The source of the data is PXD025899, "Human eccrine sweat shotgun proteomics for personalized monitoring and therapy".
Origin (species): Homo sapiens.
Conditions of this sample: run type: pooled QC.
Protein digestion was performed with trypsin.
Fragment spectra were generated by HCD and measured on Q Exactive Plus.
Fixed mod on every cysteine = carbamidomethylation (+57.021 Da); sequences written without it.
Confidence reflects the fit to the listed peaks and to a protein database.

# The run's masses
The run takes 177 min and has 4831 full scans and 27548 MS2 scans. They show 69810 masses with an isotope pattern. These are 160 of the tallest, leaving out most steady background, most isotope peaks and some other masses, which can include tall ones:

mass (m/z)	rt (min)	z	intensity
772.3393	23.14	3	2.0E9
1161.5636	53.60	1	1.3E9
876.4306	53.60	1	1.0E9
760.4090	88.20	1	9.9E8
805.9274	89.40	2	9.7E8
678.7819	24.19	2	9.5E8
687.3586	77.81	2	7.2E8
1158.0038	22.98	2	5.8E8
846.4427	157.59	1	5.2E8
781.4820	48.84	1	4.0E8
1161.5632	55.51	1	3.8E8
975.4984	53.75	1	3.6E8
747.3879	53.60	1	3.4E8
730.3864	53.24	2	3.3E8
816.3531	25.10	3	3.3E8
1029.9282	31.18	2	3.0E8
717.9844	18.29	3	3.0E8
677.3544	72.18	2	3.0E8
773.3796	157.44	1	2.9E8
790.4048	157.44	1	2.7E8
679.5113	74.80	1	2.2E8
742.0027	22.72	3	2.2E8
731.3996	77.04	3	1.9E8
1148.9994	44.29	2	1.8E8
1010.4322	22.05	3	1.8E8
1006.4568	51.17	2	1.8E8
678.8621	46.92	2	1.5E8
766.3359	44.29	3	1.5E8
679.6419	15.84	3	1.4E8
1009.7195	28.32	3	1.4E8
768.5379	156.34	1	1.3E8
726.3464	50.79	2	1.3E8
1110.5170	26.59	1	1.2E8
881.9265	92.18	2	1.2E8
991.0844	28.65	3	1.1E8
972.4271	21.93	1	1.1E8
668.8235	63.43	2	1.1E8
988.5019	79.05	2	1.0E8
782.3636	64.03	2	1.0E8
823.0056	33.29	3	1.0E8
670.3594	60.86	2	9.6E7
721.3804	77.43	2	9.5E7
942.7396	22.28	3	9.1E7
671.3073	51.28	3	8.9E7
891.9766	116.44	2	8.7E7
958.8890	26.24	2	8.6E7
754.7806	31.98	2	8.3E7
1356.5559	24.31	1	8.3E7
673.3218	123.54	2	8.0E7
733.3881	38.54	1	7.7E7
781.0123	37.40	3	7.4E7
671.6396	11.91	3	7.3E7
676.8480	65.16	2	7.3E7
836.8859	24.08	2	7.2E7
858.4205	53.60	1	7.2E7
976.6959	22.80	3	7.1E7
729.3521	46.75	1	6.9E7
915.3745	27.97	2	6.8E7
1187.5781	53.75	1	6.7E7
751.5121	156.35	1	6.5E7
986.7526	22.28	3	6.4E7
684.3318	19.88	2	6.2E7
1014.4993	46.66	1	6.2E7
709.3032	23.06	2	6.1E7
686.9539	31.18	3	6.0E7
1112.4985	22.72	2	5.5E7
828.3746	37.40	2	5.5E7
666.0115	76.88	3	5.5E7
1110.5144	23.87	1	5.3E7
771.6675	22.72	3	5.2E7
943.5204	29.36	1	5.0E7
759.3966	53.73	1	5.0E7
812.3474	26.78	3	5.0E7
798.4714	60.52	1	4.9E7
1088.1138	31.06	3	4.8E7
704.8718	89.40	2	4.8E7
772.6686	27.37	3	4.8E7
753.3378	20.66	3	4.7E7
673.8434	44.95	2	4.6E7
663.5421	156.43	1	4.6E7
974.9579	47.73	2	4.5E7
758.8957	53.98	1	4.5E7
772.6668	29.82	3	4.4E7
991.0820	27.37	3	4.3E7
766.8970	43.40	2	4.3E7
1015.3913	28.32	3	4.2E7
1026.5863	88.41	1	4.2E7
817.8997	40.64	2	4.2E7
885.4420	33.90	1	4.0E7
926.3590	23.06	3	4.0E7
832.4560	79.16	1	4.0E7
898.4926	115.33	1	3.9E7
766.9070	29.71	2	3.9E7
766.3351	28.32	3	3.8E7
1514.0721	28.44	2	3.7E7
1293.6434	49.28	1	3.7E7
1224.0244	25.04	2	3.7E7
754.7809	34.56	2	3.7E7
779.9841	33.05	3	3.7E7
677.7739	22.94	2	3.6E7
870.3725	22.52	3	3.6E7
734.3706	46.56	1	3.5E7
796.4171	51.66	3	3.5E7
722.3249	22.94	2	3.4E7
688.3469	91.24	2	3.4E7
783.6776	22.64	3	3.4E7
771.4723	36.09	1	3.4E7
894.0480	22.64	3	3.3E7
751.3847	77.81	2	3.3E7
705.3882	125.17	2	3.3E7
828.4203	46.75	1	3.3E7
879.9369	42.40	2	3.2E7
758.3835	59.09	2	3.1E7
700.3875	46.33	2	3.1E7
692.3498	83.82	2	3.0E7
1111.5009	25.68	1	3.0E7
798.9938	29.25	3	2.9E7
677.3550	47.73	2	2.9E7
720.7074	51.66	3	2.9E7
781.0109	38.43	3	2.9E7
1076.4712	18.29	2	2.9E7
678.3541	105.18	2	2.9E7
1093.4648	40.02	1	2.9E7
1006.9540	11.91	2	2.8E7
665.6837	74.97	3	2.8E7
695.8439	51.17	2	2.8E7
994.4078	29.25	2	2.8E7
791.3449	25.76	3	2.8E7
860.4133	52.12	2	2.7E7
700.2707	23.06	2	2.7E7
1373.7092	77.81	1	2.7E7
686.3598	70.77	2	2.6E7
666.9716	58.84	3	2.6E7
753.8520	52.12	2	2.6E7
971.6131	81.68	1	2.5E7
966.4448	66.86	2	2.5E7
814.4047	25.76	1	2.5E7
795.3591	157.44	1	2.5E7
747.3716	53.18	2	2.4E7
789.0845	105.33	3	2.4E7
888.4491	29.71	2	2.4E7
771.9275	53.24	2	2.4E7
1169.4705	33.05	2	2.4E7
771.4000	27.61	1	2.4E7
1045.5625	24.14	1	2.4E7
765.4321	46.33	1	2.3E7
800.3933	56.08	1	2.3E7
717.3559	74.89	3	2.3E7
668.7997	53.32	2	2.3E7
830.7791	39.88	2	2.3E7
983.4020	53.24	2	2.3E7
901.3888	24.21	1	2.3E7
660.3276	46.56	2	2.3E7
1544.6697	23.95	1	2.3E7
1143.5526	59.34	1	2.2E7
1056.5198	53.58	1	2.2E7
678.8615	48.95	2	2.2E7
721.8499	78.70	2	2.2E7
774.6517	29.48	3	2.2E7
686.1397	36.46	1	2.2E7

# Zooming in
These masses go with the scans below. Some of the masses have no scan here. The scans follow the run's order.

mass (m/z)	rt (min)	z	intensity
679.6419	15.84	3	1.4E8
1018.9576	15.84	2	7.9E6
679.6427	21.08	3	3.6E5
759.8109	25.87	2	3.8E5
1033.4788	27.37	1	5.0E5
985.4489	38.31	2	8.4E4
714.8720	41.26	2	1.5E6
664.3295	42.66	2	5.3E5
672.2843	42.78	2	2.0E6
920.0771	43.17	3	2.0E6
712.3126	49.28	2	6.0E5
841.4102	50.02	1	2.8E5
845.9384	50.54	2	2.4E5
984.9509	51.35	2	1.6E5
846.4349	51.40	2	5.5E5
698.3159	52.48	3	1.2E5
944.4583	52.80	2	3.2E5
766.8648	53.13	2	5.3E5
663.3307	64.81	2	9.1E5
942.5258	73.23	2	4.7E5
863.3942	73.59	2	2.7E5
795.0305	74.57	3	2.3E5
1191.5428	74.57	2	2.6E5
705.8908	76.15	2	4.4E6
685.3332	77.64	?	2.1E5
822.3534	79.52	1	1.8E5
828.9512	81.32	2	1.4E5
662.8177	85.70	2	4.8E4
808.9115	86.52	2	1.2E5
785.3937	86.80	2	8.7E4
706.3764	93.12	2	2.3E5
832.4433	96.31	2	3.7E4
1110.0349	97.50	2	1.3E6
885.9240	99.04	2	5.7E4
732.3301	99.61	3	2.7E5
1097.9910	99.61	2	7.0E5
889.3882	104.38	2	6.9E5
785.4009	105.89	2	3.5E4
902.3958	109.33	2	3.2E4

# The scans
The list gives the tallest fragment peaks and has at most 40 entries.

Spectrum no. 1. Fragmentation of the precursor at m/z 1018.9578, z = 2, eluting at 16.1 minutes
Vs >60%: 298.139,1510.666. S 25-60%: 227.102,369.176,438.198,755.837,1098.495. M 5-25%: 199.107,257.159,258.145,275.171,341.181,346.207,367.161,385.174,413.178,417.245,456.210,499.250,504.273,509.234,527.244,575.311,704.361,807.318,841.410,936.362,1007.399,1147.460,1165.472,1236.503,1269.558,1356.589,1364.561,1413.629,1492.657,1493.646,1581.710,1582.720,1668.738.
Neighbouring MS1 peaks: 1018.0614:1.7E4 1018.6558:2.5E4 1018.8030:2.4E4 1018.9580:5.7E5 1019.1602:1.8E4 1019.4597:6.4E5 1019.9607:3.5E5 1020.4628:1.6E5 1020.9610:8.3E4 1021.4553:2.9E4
Possible peptides: {"PEAASAPGSGNPCHEASAAQK": "99%"}
What each peak is: 199.107 [a2], 227.102 [b2], 257.159 [y2-H2O], 258.145 [y2-NH3], 275.171 [y2], 298.139 [b3], 341.181 [a4], 346.207 [y3], 369.176 [b4], 413.178 [internal-PGSGN], 417.245 [y4], 438.198 [b5-H2O], 456.210 [b5], 499.250 [a6], 504.273 [y5], 509.234 [b6-H2O], 527.244 [b6], 575.311 [y6], 704.361 [y7], 755.837 [y15++], 841.410 [y8], 1098.495 [y10], 1269.558 [y12], 1356.589 [y13], 1413.629 [y14], 1492.657 [y15-H2O], 1493.646 [y15-NH3], 1510.666 [y15], 1581.710 [y16], 1582.720 [y16 iso1], 1668.738 [y17]

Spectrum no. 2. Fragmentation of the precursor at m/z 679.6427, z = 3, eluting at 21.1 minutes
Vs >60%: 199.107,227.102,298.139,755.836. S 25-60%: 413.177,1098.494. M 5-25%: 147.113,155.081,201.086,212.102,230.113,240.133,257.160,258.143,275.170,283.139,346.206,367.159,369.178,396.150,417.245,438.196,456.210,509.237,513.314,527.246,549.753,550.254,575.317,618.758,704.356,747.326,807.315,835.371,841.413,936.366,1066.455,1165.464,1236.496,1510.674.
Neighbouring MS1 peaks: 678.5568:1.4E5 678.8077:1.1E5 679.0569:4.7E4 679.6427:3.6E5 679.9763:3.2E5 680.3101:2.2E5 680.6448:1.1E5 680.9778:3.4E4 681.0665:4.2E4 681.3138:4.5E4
The same neutral mass as scan 1, in a different charge state, but 5 min later. The peaks in common include that scan's y3, y4, y6, y7, y8, y10, y15 and y15++.
Possible peptides: {"PEAASAPGSGNPCHEASAAQK": "99%"}
What each peak is: 147.113 [y1], 155.081 [internal-PG], 199.107 [a2], 201.086 [internal-EA], 212.102 [internal-NP], 227.102 [b2], 230.113 [internal-AAS], 257.160 [y2-H2O], 258.143 [y2-NH3], 275.170 [y2], 298.139 [b3], 346.206 [y3], 369.178 [b4], 413.177 [internal-PGSGN], 417.245 [y4], 438.196 [b5-H2O], 456.210 [b5], 509.237 [b6-H2O], 527.246 [b6], 549.753 [y10++], 550.254 [y10++ iso1], 575.317 [y6], 704.356 [y7], 747.326 [y15-NH3++], 755.836 [y15++], 841.413 [y8], 1098.494 [y10], 1510.674 [y15]

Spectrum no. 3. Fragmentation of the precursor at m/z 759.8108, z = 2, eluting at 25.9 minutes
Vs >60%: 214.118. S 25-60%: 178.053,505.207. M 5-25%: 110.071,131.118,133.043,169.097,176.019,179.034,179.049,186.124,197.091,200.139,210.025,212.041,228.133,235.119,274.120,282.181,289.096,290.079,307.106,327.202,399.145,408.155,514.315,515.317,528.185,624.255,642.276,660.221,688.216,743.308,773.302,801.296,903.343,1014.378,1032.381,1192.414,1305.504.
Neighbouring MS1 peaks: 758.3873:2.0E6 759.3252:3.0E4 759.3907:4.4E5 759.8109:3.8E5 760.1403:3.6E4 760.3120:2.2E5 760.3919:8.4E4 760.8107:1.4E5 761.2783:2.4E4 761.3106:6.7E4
Possible peptides: {"VNLCECTHPTQC": "99%"}
What each peak is: 110.071 [imm(H)], 133.043 [imm(C(cam))], 179.049 [y1], 186.124 [a2], 197.091 [b2-NH3], 200.139 [internal-NL-CO], 214.118 [b2], 228.133 [internal-NL], 235.119 [internal-HP], 274.120 [internal-LC], 289.096 [y2-H2O], 290.079 [y2-NH3], 307.106 [y2], 327.202 [b3], 399.145 [internal-CTH], 408.155 [y3], 505.207 [y4], 528.185 [internal-ECTH], 624.255 [y5-H2O], 642.276 [y5], 743.308 [y6], 903.343 [y7], 1014.378 [y8-H2O], 1032.381 [y8], 1192.414 [y9], 1305.504 [y10]

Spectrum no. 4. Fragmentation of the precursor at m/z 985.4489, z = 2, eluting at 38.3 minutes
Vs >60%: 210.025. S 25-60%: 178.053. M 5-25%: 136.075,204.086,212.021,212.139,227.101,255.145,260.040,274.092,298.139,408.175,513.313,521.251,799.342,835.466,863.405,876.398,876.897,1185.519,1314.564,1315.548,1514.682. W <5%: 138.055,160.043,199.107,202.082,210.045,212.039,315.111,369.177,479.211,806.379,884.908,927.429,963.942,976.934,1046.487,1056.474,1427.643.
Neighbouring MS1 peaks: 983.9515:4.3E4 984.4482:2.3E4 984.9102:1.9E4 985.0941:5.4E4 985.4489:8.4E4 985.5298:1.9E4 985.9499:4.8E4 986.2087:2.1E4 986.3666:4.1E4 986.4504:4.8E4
Possible peptides: {"SN[+0.9840]PRSLEEEKYDMSGAR": "80%", "SNPRSLEEEKYDMSGAR picked at isotope +1": "10%"}
The 1 Da shift has two readings: isotope or deamidation.
What each peak is for the first candidate: 136.075 [imm(Y)], 521.251 [y5], 799.342 [y7], 927.429 [y8], 976.934 [precursor-NH3++], 1056.474 [y9], 1185.519 [y10], 1314.564 [y11], 1427.643 [y12], 1514.682 [y13]

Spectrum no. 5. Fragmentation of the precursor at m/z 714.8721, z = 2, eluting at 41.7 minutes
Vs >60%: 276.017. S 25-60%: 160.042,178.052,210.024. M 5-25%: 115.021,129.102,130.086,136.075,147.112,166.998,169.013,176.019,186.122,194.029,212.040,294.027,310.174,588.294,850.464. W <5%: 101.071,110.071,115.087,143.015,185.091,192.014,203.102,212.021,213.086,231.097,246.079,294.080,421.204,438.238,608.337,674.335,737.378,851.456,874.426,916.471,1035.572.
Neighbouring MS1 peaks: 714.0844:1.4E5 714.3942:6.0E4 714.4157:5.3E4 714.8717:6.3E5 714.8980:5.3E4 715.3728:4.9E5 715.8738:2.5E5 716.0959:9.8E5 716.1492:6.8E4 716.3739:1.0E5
Possible peptides: {"ETYGKLEAVQYK": "99%"}
What each peak is: 101.071 [imm(Q)], 129.102 [y1-H2O], 130.086 [y1-NH3], 136.075 [imm(Y)], 147.112 [y1], 203.102 [a2], 213.086 [b2-H2O], 231.097 [b2], 310.174 [y2], 421.204 [y3-NH3], 608.337 [y5], 737.378 [y6], 850.464 [y7], 874.426 [b8-H2O], 1035.572 [y9]

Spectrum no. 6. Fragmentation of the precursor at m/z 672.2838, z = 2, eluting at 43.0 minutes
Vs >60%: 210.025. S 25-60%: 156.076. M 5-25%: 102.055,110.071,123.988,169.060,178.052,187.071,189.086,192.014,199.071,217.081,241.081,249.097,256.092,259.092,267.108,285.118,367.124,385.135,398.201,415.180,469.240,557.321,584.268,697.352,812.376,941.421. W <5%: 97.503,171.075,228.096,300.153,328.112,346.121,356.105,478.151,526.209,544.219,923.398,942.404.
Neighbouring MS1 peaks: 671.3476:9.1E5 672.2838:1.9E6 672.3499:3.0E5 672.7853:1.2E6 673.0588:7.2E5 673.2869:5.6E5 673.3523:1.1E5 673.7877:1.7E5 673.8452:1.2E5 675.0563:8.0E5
Possible peptides: {"EGSEEDLDALEH": "99%"}
What each peak is: 102.055 [a1], 110.071 [imm(H)], 156.076 [y1], 169.060 [b2-H2O], 187.071 [b2], 189.086 [internal-SE-CO], 199.071 [internal-SE-H2O], 217.081 [internal-SE], 241.081 [internal-EE-H2O], 256.092 [b3-H2O], 259.092 [internal-EE], 267.108 [y2-H2O], 285.118 [y2], 300.153 [internal-LDA], 328.112 [internal-SEE-H2O], 346.121 [internal-SEE], 385.135 [b4-H2O], 398.201 [y3], 415.180 [internal-DLDA], 469.240 [y4], 584.268 [y5], 697.352 [y6], 812.376 [y7], 923.398 [y8-H2O], 941.421 [y8]

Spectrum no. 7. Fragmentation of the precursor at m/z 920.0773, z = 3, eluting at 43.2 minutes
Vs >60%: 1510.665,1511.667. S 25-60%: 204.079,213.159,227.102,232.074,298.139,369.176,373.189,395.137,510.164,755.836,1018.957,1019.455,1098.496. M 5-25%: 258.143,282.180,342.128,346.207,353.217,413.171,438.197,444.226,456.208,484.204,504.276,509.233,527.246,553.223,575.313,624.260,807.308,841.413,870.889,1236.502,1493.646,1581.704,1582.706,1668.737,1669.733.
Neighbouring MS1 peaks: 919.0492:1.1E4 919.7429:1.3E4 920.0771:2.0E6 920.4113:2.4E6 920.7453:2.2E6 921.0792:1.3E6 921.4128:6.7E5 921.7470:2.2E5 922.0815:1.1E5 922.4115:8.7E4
Compared with scan 2, this peptide measures about 721.30 Da heavier. Shared peaks include that scan's y3, y6, y8, y10, y15 and y15++. Moved by the same mass: scan 2's b3 to 1019.455 (b9 here).
Possible peptides: {"LVCAYDPEAASAPGSGNPCHEASAAQK": "99%"}
What each peak is: 204.079 [internal-CA-CO], 213.159 [b2], 227.102 [internal-PE], 232.074 [internal-CA], 258.143 [y2-NH3], 298.139 [internal-PEA], 342.128 [internal-DPE], 346.207 [y3], 369.176 [internal-PEAA], 373.189 [b3], 395.137 [internal-CAY], 444.226 [b4], 456.208 [internal-PEAAS], 504.276 [y5], 510.164 [internal-CAYD], 527.246 [internal-PEAASA], 575.313 [y6], 755.836 [y15++], 841.413 [y8], 1018.957 [y21++], 1019.455 [b9], 1098.496 [y10], 1493.646 [y15-NH3], 1510.665 [y15], 1511.667 [y15 iso1], 1581.704 [y16], 1582.706 [y16 iso1], 1668.737 [y17], 1669.733 [y17 iso1]

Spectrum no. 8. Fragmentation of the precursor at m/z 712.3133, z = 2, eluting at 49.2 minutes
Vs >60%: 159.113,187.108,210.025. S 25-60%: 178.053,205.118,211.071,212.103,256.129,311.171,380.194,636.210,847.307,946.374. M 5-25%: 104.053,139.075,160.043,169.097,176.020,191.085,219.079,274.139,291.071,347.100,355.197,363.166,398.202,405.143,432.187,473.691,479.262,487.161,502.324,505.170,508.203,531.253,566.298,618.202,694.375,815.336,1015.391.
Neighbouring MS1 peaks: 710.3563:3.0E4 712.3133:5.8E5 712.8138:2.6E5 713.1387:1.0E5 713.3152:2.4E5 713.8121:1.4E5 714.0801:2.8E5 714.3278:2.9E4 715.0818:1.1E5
Possible peptides: {"MSGECAPNVSVSVS": "90%"}
What each peak is: 104.053 [imm(M)], 187.108 [y2-H2O], 191.085 [a2], 205.118 [y2], 219.079 [b2], 274.139 [y3-H2O], 311.171 [internal-PNV], 347.100 [internal-GEC], 398.202 [internal-PNVS], 405.143 [b4], 618.202 [b6-H2O], 636.210 [b6], 847.307 [b8], 946.374 [b9], 1015.391 [b10-H2O]

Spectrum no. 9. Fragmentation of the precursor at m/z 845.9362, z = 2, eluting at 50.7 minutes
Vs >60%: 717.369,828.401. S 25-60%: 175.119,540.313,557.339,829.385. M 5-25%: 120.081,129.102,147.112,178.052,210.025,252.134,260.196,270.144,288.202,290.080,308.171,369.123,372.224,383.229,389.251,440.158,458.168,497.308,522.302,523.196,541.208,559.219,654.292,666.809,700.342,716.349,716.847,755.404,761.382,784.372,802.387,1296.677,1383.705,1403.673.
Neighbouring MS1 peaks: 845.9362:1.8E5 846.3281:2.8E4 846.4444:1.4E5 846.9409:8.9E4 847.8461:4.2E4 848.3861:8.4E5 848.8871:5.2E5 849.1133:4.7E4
Possible peptides: {"IGHSFENRPMYVLK": "90%"}
What each peak is: 120.081 [imm(F)], 129.102 [y1-H2O], 147.112 [y1], 260.196 [y2], 308.171 [b3], 666.809 [b11++], 716.349 [b12++], 716.847 [b12++ iso1], 1296.677 [y10], 1383.705 [y11]

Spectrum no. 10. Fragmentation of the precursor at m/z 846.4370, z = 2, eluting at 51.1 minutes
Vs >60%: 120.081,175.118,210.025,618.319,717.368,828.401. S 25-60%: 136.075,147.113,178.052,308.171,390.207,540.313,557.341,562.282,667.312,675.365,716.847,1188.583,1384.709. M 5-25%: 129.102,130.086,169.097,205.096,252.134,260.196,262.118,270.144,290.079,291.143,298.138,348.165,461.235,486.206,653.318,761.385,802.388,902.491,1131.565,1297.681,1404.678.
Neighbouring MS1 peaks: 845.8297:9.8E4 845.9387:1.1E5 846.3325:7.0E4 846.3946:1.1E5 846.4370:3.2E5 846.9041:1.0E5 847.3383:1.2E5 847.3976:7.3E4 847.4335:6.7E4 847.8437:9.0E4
Possible peptides: {"IGHSFEN[+0.9840]RPMYVLK": "45%", "anything else": "55%"}
What each peak is: 120.081 [imm(F)], 129.102 [y1-H2O], 130.086 [y1-NH3], 136.075 [imm(Y)], 147.113 [y1], 260.196 [y2], 308.171 [b3], 653.318 [b6-H2O], 667.312 [b11++], 716.847 [b12++], 761.385 [y12++], 1297.681 [y10], 1384.709 [y11]

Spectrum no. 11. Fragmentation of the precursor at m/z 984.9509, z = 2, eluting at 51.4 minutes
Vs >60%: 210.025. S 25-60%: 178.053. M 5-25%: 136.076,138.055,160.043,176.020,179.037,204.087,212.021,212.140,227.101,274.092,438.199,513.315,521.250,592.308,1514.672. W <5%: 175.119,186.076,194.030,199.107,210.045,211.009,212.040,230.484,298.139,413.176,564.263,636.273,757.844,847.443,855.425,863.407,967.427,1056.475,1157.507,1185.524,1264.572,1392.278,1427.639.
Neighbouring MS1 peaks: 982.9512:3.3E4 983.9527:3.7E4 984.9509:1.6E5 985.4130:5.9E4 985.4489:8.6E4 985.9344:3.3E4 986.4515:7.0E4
Possible peptides: {"SNPRSLEEEKYDMSGAR": "90%"}
What each peak is: 136.076 [imm(Y)], 175.119 [y1], 521.250 [y5], 636.273 [y6], 757.844 [y13++], 1056.475 [y9], 1185.524 [y10], 1427.639 [y12], 1514.672 [y13]

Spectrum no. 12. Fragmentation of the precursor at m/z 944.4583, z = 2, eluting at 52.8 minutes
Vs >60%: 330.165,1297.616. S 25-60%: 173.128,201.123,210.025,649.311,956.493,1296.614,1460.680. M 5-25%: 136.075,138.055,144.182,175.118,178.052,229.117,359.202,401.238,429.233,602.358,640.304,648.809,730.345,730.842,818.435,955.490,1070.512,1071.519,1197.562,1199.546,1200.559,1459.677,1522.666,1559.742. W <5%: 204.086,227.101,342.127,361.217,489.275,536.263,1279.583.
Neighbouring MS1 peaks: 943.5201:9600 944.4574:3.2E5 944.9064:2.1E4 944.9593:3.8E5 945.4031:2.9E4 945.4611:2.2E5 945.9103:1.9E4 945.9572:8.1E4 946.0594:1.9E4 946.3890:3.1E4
Possible peptides: {"SIEVYPEDHSELQSVR": "99%"}
What each peak is: 136.075 [imm(Y)], 173.128 [a2], 175.118 [y1], 201.123 [b2], 227.101 [internal-PE], 229.117 [internal-EV], 330.165 [b3], 342.127 [internal-PED], 361.217 [y3], 401.238 [a4], 429.233 [b4], 489.275 [y4], 602.358 [y5], 640.304 [y11-NH3++], 648.809 [y11++], 730.345 [y12++], 818.435 [y7], 955.490 [y8], 956.493 [y8 iso1], 1070.512 [y9], 1199.546 [y10], 1279.583 [y11-NH3], 1296.614 [y11], 1459.677 [y12]

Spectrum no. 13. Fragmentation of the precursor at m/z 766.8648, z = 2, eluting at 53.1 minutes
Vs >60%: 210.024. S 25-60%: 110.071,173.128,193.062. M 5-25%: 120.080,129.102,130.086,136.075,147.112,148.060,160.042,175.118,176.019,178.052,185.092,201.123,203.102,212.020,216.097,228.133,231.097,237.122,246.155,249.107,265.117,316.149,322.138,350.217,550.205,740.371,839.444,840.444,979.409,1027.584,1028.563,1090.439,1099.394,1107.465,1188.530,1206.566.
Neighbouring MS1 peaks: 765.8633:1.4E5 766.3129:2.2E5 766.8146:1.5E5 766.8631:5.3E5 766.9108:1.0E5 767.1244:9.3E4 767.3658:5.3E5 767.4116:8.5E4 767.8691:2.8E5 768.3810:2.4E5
Possible peptides: {"VLHFDQVTENTTE": "90%"}
What each peak is: 110.071 [imm(H)], 120.080 [imm(F)], 148.060 [y1], 231.097 [y2-H2O], 249.107 [y2], 350.217 [b3], 740.371 [b6], 839.444 [b7]

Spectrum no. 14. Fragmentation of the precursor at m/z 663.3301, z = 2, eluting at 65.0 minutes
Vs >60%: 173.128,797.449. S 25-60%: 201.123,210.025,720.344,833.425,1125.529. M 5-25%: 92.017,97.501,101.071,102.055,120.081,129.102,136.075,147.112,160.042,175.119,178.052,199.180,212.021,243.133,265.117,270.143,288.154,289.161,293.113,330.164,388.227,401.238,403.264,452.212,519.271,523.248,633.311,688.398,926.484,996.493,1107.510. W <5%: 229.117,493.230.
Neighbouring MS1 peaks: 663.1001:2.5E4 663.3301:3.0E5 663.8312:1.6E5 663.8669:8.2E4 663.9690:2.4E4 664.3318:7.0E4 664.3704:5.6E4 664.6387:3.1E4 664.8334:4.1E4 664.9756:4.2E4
Possible peptides: {"TVEYLSNMVGGR": "99%"}
What each peak is: 102.055 [imm(E)], 136.075 [imm(Y)], 173.128 [a2], 175.119 [y1], 201.123 [b2], 229.117 [internal-VE], 265.117 [internal-EY-CO], 289.161 [y3], 293.113 [internal-EY], 330.164 [b3], 388.227 [y4], 493.230 [b4], 519.271 [y5], 633.311 [y6], 720.344 [y7], 833.425 [y8], 996.493 [y9], 1107.510 [y10-H2O], 1125.529 [y10]

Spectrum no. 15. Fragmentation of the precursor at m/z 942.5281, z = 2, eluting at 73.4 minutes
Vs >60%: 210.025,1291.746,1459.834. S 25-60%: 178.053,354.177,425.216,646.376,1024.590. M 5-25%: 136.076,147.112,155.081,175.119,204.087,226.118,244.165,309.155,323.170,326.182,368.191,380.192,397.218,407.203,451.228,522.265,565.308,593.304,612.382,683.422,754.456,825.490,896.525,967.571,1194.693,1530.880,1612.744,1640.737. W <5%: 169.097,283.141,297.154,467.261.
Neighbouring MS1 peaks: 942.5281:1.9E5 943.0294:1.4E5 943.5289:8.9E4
Possible peptides: {"GPAGAAPAPGLGAAAAAPGALVR": "99%"}
What each peak is: 155.081 [b2], 169.097 [internal-PA], 175.119 [y1], 226.118 [b3], 283.141 [b4], 297.154 [internal-PAGA], 323.170 [internal-PAPG], 326.182 [a5], 354.177 [b5], 368.191 [internal-PAGAA], 397.218 [a6], 407.203 [b6-H2O], 425.216 [b6], 467.261 [internal-PGLGAA], 522.265 [b7], 565.308 [a8], 593.304 [b8], 612.382 [y6], 646.376 [y15++], 683.422 [y7], 754.456 [y8], 825.490 [y9], 896.525 [y10], 967.571 [y11], 1024.590 [y12], 1194.693 [y14], 1291.746 [y15], 1459.834 [y17], 1530.880 [y18]

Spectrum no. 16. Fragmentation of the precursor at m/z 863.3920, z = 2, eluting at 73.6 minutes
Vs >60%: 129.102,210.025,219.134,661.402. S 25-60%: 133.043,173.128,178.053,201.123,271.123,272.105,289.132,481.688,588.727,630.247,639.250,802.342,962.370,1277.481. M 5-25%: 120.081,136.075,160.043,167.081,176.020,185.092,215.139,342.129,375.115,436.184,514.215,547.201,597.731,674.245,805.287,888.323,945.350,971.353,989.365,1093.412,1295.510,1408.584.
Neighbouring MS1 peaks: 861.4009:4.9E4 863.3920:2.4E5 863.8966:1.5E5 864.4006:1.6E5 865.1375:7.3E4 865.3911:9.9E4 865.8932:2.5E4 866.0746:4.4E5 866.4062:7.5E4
Possible peptides: {"CKPEDTACMTTLVTV": "90%"}
What each peak is: 133.043 [a1], 201.123 [y2-H2O], 215.139 [internal-TL], 219.134 [y2], 271.123 [b2-H2O], 272.105 [b2-NH3], 289.132 [b2], 342.129 [internal-PED], 481.688 [b8++], 514.215 [internal-PEDTA], 547.201 [b9++], 588.727 [b10-H2O++], 597.731 [b10++], 630.247 [b5], 639.250 [b11-H2O++], 674.245 [internal-PEDTAC], 802.342 [b7], 945.350 [b8-NH3], 962.370 [b8], 1093.412 [b9], 1277.481 [b11-H2O], 1295.510 [b11], 1408.584 [b12]

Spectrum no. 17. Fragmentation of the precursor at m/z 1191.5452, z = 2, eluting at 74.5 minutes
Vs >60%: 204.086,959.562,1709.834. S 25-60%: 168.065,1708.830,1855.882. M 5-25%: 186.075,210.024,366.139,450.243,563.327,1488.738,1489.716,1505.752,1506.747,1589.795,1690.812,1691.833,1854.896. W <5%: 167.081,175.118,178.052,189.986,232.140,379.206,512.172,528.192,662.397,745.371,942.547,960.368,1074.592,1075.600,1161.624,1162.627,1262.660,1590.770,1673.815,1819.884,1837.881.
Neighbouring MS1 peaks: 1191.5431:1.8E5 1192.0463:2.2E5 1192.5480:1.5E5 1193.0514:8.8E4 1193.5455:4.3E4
Possible peptides: {"EN[+876.3223]TSDPSLVIAFGR": "90%"}
What each peak is: 168.065 [oxonium HexNAc-2H2O], 175.118 [y1], 186.075 [oxonium HexNAc-H2O], 204.086 [oxonium HexNAc], 232.140 [y2], 366.139 [oxonium HexHexNAc], 379.206 [y3], 450.243 [y4], 528.192 [oxonium Hex2HexNAc], 563.327 [y5], 662.397 [y6], 942.547 [y9-NH3], 959.562 [y9], 1074.592 [y10], 1075.600 [y10 iso1], 1161.624 [y11], 1162.627 [y11 iso1], 1262.660 [y12], 1505.752 [Y0], 1506.747 [Y0 iso1], 1708.830 [Y1], 1854.896 [Y1+Fuc]

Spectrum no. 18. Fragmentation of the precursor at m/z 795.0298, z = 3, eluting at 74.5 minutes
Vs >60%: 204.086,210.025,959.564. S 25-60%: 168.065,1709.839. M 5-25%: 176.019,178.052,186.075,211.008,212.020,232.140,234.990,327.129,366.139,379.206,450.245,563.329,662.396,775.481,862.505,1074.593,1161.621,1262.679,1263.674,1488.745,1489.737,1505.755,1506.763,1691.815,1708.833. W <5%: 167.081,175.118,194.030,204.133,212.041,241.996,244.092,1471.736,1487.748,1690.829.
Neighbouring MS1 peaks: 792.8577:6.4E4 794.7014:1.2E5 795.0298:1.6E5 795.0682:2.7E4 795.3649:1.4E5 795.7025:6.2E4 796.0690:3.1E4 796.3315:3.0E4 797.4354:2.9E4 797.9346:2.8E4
Possible peptides: {"ENTSDPSLVIAFGR with an N-glycan of about 876 Da, composition not settled, taking the precursor as the M+1 isotope peak": "90%"}
What each peak is: 168.065 [oxonium HexNAc-2H2O], 175.118 [y1], 186.075 [oxonium HexNAc-H2O], 204.086 [oxonium HexNAc], 232.140 [y2], 244.092 [b2], 327.129 [b3-H2O], 366.139 [oxonium HexHexNAc], 379.206 [y3], 450.245 [y4], 563.329 [y5], 662.396 [y6], 775.481 [y7], 862.505 [y8], 959.564 [y9], 1074.593 [y10], 1161.621 [y11], 1262.679 [y12], 1263.674 [y12 iso1], 1505.755 [Y0], 1506.763 [Y0 iso1], 1708.833 [Y1], 1709.839 [Y1 iso1]

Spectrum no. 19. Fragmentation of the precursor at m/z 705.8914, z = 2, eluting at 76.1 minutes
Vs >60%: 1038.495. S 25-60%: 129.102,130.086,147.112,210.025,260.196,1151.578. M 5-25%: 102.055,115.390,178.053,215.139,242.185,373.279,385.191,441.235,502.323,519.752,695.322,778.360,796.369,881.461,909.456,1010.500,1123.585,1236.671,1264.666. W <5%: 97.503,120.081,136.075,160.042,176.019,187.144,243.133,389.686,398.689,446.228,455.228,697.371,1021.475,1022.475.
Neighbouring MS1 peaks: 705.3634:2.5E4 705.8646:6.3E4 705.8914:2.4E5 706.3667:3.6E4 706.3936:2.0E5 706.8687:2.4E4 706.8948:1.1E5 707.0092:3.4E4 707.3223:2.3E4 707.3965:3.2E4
Possible peptides: {"NNRFYTIEILK": "99%"}
What each peak is: 102.055 [imm(E)], 120.081 [imm(F)], 129.102 [y1-H2O], 130.086 [y1-NH3], 136.075 [imm(Y)], 147.112 [y1], 187.144 [internal-TI-CO], 215.139 [internal-TI], 242.185 [y2-H2O], 243.133 [internal-IE], 260.196 [y2], 373.279 [y3], 385.191 [b3], 389.686 [b6-H2O++], 398.689 [b6++], 446.228 [b7-H2O++], 455.228 [b7++], 502.323 [y4], 519.752 [b8++], 695.322 [b5], 697.371 [precursor-NH3++], 778.360 [b6-H2O], 796.369 [b6], 881.461 [a7], 909.456 [b7], 1010.500 [a8], 1021.475 [b8-NH3], 1022.475 [b8-NH3 iso1], 1038.495 [b8], 1123.585 [a9], 1151.578 [b9], 1236.671 [a10], 1264.666 [b10]

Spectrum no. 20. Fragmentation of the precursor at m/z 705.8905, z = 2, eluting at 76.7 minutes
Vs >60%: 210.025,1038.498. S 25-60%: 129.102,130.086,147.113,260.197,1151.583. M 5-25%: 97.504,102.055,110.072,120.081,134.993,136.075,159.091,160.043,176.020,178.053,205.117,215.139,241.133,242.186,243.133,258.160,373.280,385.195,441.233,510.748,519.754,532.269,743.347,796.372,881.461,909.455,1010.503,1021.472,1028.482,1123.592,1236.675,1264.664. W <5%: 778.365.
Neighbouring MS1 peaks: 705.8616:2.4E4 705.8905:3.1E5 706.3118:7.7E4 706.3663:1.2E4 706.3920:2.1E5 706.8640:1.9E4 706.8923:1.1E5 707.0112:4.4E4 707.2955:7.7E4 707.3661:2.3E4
Same precursor as scan 19. Shared peaks include scan 19's b7, b8, b8++, b9, b10, y1, y2 and y3.
Possible peptides: {"NNRFYTIEILK": "99%"}
What each peak is: 102.055 [imm(E)], 120.081 [imm(F)], 129.102 [y1-H2O], 130.086 [y1-NH3], 136.075 [imm(Y)], 147.113 [y1], 215.139 [internal-TI], 242.186 [y2-H2O], 243.133 [internal-IE], 260.197 [y2], 373.280 [y3], 385.195 [b3], 510.748 [b8-H2O++], 519.754 [b8++], 778.365 [b6-H2O], 796.372 [b6], 881.461 [a7], 909.455 [b7], 1010.503 [a8], 1021.472 [b8-NH3], 1038.498 [b8], 1123.592 [a9], 1151.583 [b9], 1236.675 [a10], 1264.664 [b10]

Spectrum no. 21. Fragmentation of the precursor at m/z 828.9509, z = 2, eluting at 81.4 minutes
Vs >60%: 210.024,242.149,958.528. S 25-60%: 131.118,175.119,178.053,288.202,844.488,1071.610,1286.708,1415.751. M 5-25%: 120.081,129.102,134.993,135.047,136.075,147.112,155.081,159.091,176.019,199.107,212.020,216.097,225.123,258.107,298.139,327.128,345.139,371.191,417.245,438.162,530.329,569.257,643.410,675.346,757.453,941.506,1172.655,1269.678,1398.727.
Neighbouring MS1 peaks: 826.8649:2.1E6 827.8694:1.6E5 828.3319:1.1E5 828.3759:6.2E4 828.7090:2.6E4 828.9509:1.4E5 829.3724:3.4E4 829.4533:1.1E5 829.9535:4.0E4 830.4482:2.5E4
Possible peptides: {"IQENTLNSNLLEIR": "99%"}
What each peak is: 175.119 [y1], 216.097 [internal-NT], 225.123 [b2-NH3], 242.149 [b2], 258.107 [internal-QE], 288.202 [y2], 327.128 [internal-ENT-H2O], 345.139 [internal-ENT], 371.191 [b3], 417.245 [y3], 530.329 [y4], 569.257 [b5-NH3], 643.410 [y5], 757.453 [y6], 844.488 [y7], 941.506 [y8-NH3], 958.528 [y8], 1071.610 [y9], 1172.655 [y10], 1269.678 [y11-NH3], 1286.708 [y11], 1398.727 [y12-NH3], 1415.751 [y12]

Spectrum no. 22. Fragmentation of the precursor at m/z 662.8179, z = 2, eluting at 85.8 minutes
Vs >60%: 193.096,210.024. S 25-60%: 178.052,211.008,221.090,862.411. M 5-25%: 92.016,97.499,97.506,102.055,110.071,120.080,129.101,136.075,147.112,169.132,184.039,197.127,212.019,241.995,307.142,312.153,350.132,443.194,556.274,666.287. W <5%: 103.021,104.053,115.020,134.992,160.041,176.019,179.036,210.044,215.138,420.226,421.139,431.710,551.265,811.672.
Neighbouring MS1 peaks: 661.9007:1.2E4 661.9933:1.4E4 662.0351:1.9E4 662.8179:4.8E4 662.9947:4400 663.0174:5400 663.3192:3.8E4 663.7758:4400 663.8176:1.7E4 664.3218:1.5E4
Possible peptides: {"GYEIPVDMLCK": "99%"}
What each peak is: 102.055 [imm(E)], 104.053 [imm(M)], 129.101 [y1-H2O], 136.075 [imm(Y)], 147.112 [y1], 169.132 [internal-PV-CO], 193.096 [a2], 197.127 [internal-PV], 221.090 [b2], 307.142 [y2], 312.153 [internal-PVD], 350.132 [b3], 420.226 [y3], 431.710 [y7++], 443.194 [internal-PVDM], 551.265 [y4], 556.274 [internal-PVDML], 666.287 [y5], 862.411 [y7]

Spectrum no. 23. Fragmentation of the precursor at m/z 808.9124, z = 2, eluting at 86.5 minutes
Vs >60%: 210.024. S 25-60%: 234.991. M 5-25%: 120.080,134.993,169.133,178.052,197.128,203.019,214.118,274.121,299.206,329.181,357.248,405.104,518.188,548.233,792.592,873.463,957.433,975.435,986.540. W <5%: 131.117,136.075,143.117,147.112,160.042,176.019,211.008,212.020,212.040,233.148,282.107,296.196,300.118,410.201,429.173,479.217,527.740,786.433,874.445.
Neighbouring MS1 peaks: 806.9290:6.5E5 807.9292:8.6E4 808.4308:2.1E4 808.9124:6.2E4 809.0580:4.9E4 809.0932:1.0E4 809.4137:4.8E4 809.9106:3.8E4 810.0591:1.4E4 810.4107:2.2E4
Possible peptides: {"LCEDLLSSVDQPLK": "90%"}
What each peak is: 147.112 [y1], 274.121 [b2], 357.248 [y3], 518.188 [b4], 786.433 [y7], 873.463 [y8], 986.540 [y9]

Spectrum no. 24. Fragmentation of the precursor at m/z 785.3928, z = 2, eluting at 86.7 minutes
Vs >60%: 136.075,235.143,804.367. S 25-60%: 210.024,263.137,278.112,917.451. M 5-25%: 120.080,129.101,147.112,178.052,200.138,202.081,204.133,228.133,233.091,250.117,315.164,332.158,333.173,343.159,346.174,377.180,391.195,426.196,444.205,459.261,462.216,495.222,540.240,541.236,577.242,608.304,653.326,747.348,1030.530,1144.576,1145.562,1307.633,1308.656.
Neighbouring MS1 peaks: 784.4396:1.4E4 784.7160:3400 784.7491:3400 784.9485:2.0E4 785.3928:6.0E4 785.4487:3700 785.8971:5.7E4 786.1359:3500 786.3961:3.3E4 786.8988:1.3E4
Possible peptides: {"YVYNIIGGLDEEGK": "99%"}
What each peak is: 129.101 [y1-H2O], 136.075 [imm(Y)], 147.112 [y1], 200.138 [internal-NI-CO], 204.133 [y2], 228.133 [internal-NI], 235.143 [a2], 250.117 [internal-YN-CO], 263.137 [b2], 278.112 [internal-YN], 315.164 [y3-H2O], 333.173 [y3], 343.159 [internal-GGLD], 377.180 [internal-VYN], 391.195 [internal-YNI], 426.196 [b3], 444.205 [y4-H2O], 462.216 [y4], 540.240 [b4], 577.242 [y5], 653.326 [b5], 747.348 [y7], 804.367 [y8], 917.451 [y9], 1030.530 [y10], 1144.576 [y11], 1307.633 [y12]

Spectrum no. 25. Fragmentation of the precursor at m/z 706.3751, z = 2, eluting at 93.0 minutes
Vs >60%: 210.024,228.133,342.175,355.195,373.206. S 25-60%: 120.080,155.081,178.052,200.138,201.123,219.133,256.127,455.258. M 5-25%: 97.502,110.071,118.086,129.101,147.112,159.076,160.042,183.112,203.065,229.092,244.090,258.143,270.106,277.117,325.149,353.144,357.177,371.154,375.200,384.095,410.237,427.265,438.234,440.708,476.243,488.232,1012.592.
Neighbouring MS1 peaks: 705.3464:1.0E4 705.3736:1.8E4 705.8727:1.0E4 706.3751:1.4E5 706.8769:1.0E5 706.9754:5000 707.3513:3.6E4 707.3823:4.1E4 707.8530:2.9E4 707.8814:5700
Possible peptides: {"INNLIENIDPGTV": "99%"}
What each peak is: 118.086 [y1], 155.081 [internal-PG], 159.076 [internal-GT], 200.138 [a2], 201.123 [y2-H2O], 219.133 [y2], 228.133 [b2], 229.092 [internal-NN], 244.090 [internal-EN], 256.127 [internal-PGT], 258.143 [y3-H2O], 270.106 [internal-DPG], 325.149 [b3-NH3], 342.175 [b3], 355.195 [y4-H2O], 357.177 [internal-IEN], 371.154 [internal-DPGT], 373.206 [y4], 427.265 [a4], 438.234 [b4-NH3], 455.258 [b4], 488.232 [y5]

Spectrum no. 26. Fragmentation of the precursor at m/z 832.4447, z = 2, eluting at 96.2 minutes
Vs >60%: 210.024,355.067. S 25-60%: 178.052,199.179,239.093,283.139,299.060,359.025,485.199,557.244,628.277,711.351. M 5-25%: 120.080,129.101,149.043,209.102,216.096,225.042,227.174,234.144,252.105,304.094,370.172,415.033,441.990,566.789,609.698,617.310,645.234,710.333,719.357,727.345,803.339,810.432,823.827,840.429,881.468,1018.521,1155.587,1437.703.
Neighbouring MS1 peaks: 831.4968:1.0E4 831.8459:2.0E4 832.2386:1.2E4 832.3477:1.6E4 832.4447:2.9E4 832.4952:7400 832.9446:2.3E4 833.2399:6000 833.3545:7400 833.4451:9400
Possible peptides: {"LLPGQSDLLVAHNTW": "90%"}
What each peak is: 199.179 [a2], 227.174 [b2], 283.139 [internal-PGQ], 370.172 [internal-PGQS], 485.199 [internal-PGQSD], 557.244 [y4], 628.277 [y5], 710.333 [y6-NH3], 719.357 [y13++], 727.345 [y6], 840.429 [y7], 1155.587 [y10], 1437.703 [y13]

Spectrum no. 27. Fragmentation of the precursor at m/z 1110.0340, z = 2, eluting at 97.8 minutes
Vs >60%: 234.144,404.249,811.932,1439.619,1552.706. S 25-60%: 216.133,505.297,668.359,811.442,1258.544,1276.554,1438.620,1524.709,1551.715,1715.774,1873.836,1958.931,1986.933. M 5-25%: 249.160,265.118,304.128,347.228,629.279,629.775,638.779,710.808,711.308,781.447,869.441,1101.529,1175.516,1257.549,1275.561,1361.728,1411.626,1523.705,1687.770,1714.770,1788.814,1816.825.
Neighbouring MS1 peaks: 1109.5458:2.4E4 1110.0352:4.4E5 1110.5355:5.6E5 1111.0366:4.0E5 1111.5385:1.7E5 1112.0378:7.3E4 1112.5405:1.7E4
Possible peptides: {"LVEGM[+15.9949]DFHRFYFENALSK": "75%", "anything else": "25%"}
What each peak is: 216.133 [y2-H2O], 234.144 [y2], 347.228 [y3], 1101.529 [b9], 1411.626 [b11], 1687.770 [b13]

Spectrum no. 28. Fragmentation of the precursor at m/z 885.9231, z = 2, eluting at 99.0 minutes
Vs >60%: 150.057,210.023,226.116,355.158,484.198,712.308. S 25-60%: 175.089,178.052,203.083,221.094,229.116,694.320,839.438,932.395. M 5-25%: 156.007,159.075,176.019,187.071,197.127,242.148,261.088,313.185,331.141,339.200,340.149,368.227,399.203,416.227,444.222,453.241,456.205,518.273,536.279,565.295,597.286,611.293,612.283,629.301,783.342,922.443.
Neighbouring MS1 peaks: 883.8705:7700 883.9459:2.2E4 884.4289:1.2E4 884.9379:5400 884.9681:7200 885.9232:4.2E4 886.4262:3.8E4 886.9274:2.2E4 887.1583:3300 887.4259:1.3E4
Possible peptides: {"AMAGLGQPLPQEELDAM": "90%"}
What each peak is: 150.057 [y1], 175.089 [a2], 203.083 [b2], 221.094 [y2], 242.148 [internal-AGL], 331.141 [b4], 339.200 [internal-QPL], 355.158 [internal-PQE], 416.227 [a5], 444.222 [b5], 484.198 [internal-PQEE], 565.295 [internal-PLPQE], 597.286 [internal-PQEEL], 611.293 [b7-H2O], 629.301 [b7], 712.308 [internal-PQEELD], 839.438 [b9], 932.395 [y8]

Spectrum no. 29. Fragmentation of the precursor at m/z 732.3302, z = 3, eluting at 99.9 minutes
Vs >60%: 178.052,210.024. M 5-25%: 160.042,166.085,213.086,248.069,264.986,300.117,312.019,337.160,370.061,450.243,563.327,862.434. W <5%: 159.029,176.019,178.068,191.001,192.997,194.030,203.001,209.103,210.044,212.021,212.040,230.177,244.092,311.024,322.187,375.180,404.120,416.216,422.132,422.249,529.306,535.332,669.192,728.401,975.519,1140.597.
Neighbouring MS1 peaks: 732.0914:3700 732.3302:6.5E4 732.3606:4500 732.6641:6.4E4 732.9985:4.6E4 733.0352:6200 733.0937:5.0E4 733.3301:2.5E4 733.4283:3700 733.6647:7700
Possible peptides: {"SCSSSCVATDPDSIGAAHLIF": "90%"}
What each peak is: 166.085 [y1], 248.069 [b2], 404.120 [b4-H2O], 422.132 [b4], 529.306 [y4], 669.192 [b6], 728.401 [y7], 1140.597 [y11]

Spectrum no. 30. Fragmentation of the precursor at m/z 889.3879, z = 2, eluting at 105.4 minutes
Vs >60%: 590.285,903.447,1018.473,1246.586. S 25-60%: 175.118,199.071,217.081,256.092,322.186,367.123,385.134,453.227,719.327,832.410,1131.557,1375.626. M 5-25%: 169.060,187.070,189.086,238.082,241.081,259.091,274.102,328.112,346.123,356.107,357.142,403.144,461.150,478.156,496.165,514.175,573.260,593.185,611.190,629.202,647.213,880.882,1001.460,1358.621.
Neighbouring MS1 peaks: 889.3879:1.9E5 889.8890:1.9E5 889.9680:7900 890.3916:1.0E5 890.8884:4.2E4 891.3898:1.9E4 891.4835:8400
Compared with scan 6, the neutral mass is about 434.21 Da heavier. Shared peaks include scan 6's b2. Moved by the same mass: scan 6's y1 to 590.285 (y4 here), y2 to 719.327 (y5 here), y3 to 832.410 (y6 here), y4 to 903.447 (y7 here), y5 to 1018.473 (y8 here).
Possible peptides: {"EGSEEDLDALEHMFR": "99%"}
What each peak is: 169.060 [b2-H2O], 175.118 [y1], 187.070 [b2], 189.086 [internal-SE-CO], 199.071 [internal-SE-H2O], 217.081 [internal-SE], 241.081 [internal-EE-H2O], 256.092 [b3-H2O], 259.091 [internal-EE], 274.102 [b3], 322.186 [y2], 328.112 [internal-SEE-H2O], 346.123 [internal-SEE], 385.134 [b4-H2O], 403.144 [b4], 453.227 [y3], 461.150 [internal-SEED], 514.175 [b5-H2O], 573.260 [y4-NH3], 590.285 [y4], 629.202 [b6-H2O], 647.213 [b6], 719.327 [y5], 832.410 [y6], 903.447 [y7], 1018.473 [y8], 1131.557 [y9], 1246.586 [y10], 1375.626 [y11]

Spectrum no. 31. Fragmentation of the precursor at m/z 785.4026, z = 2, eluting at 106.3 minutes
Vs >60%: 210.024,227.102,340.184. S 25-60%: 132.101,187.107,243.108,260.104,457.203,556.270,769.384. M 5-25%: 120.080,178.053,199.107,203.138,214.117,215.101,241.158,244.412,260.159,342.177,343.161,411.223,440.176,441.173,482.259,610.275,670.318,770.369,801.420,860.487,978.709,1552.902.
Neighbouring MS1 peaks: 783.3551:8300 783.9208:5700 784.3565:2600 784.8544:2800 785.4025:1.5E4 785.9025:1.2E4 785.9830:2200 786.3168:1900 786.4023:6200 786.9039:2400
Possible peptides: {"DVQNVAAAPELAMGAL": "99%"}
What each peak is: 132.101 [y1], 187.107 [a2], 203.138 [y2], 214.117 [internal-AAA], 215.101 [b2], 260.104 [internal-AMG], 260.159 [y3], 340.184 [internal-PEL], 342.177 [internal-VQN], 343.161 [b3], 411.223 [internal-APEL], 440.176 [b4-NH3], 457.203 [b4], 556.270 [b5], 610.275 [b6-NH3], 769.384 [b8], 801.420 [y8]

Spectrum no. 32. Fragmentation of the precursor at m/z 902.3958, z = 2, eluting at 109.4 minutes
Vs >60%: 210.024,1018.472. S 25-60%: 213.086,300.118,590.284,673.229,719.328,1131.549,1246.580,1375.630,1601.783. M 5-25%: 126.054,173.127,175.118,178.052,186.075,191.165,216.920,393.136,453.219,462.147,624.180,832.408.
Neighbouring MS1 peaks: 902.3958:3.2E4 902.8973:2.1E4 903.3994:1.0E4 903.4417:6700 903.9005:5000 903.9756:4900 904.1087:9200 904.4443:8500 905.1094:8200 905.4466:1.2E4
Relative to scan 30, this peptide measures about 26.02 Da heavier. The peaks in common include scan 30's y1, y4, y5, y6, y8, y9, y10 and y11. Shifted by that mass: that scan's b2 to 213.086, b3 to 300.118, b6 to 673.229.
Possible peptides: {"[+26.0157]-EGSEEDLDALEHMFR": "90%"}
What each peak is: 175.118 [y1], 213.086 [b2], 300.118 [b3], 590.284 [y4], 673.229 [b6], 719.328 [y5], 832.408 [y6], 1018.472 [y8], 1131.549 [y9], 1246.580 [y10], 1375.630 [y11]

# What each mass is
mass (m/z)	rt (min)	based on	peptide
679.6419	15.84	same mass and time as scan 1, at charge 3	PEAASAPGSGNPCHEASAAQK
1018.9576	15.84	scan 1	PEAASAPGSGNPCHEASAAQK
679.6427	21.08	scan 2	PEAASAPGSGNPCHEASAAQK
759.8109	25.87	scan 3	VNLCECTHPTQC
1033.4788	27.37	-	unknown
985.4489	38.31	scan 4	SN[+0.9840]PRSLEEEKYDMSGAR (uncertain)
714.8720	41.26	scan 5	ETYGKLEAVQYK
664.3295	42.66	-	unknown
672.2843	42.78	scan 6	EGSEEDLDALEH
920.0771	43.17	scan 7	LVCAYDPEAASAPGSGNPCHEASAAQK
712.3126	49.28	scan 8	MSGECAPNVSVSVS
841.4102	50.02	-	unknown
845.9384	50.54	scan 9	IGHSFENRPMYVLK
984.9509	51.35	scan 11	SNPRSLEEEKYDMSGAR
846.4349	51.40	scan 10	IGHSFEN[+0.9840]RPMYVLK (only a guess)
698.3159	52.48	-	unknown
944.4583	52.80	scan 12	SIEVYPEDHSELQSVR
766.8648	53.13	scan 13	VLHFDQVTENTTE
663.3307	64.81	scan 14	TVEYLSNMVGGR
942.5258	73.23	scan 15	GPAGAAPAPGLGAAAAAPGALVR
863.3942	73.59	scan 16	CKPEDTACMTTLVTV
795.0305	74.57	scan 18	ENTSDPSLVIAFGR plus an N-glycan near 876 Da; its composition is open, taking the precursor as the M+1 isotope peak
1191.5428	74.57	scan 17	EN[+876.3223]TSDPSLVIAFGR
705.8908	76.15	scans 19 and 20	NNRFYTIEILK
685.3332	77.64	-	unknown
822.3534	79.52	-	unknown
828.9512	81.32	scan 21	IQENTLNSNLLEIR
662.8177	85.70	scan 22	GYEIPVDMLCK
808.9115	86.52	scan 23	LCEDLLSSVDQPLK
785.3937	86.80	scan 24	YVYNIIGGLDEEGK
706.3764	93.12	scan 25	INNLIENIDPGTV
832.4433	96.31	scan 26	LLPGQSDLLVAHNTW
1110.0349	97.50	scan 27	LVEGM[+15.9949]DFHRFYFENALSK (uncertain)
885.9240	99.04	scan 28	AMAGLGQPLPQEELDAM
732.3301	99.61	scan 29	SCSSSCVATDPDSIGAAHLIF
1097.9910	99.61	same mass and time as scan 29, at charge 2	SCSSSCVATDPDSIGAAHLIF
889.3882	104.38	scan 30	EGSEEDLDALEHMFR
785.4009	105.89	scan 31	DVQNVAAAPELAMGAL
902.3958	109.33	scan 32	[+26.0157]-EGSEEDLDALEHMFR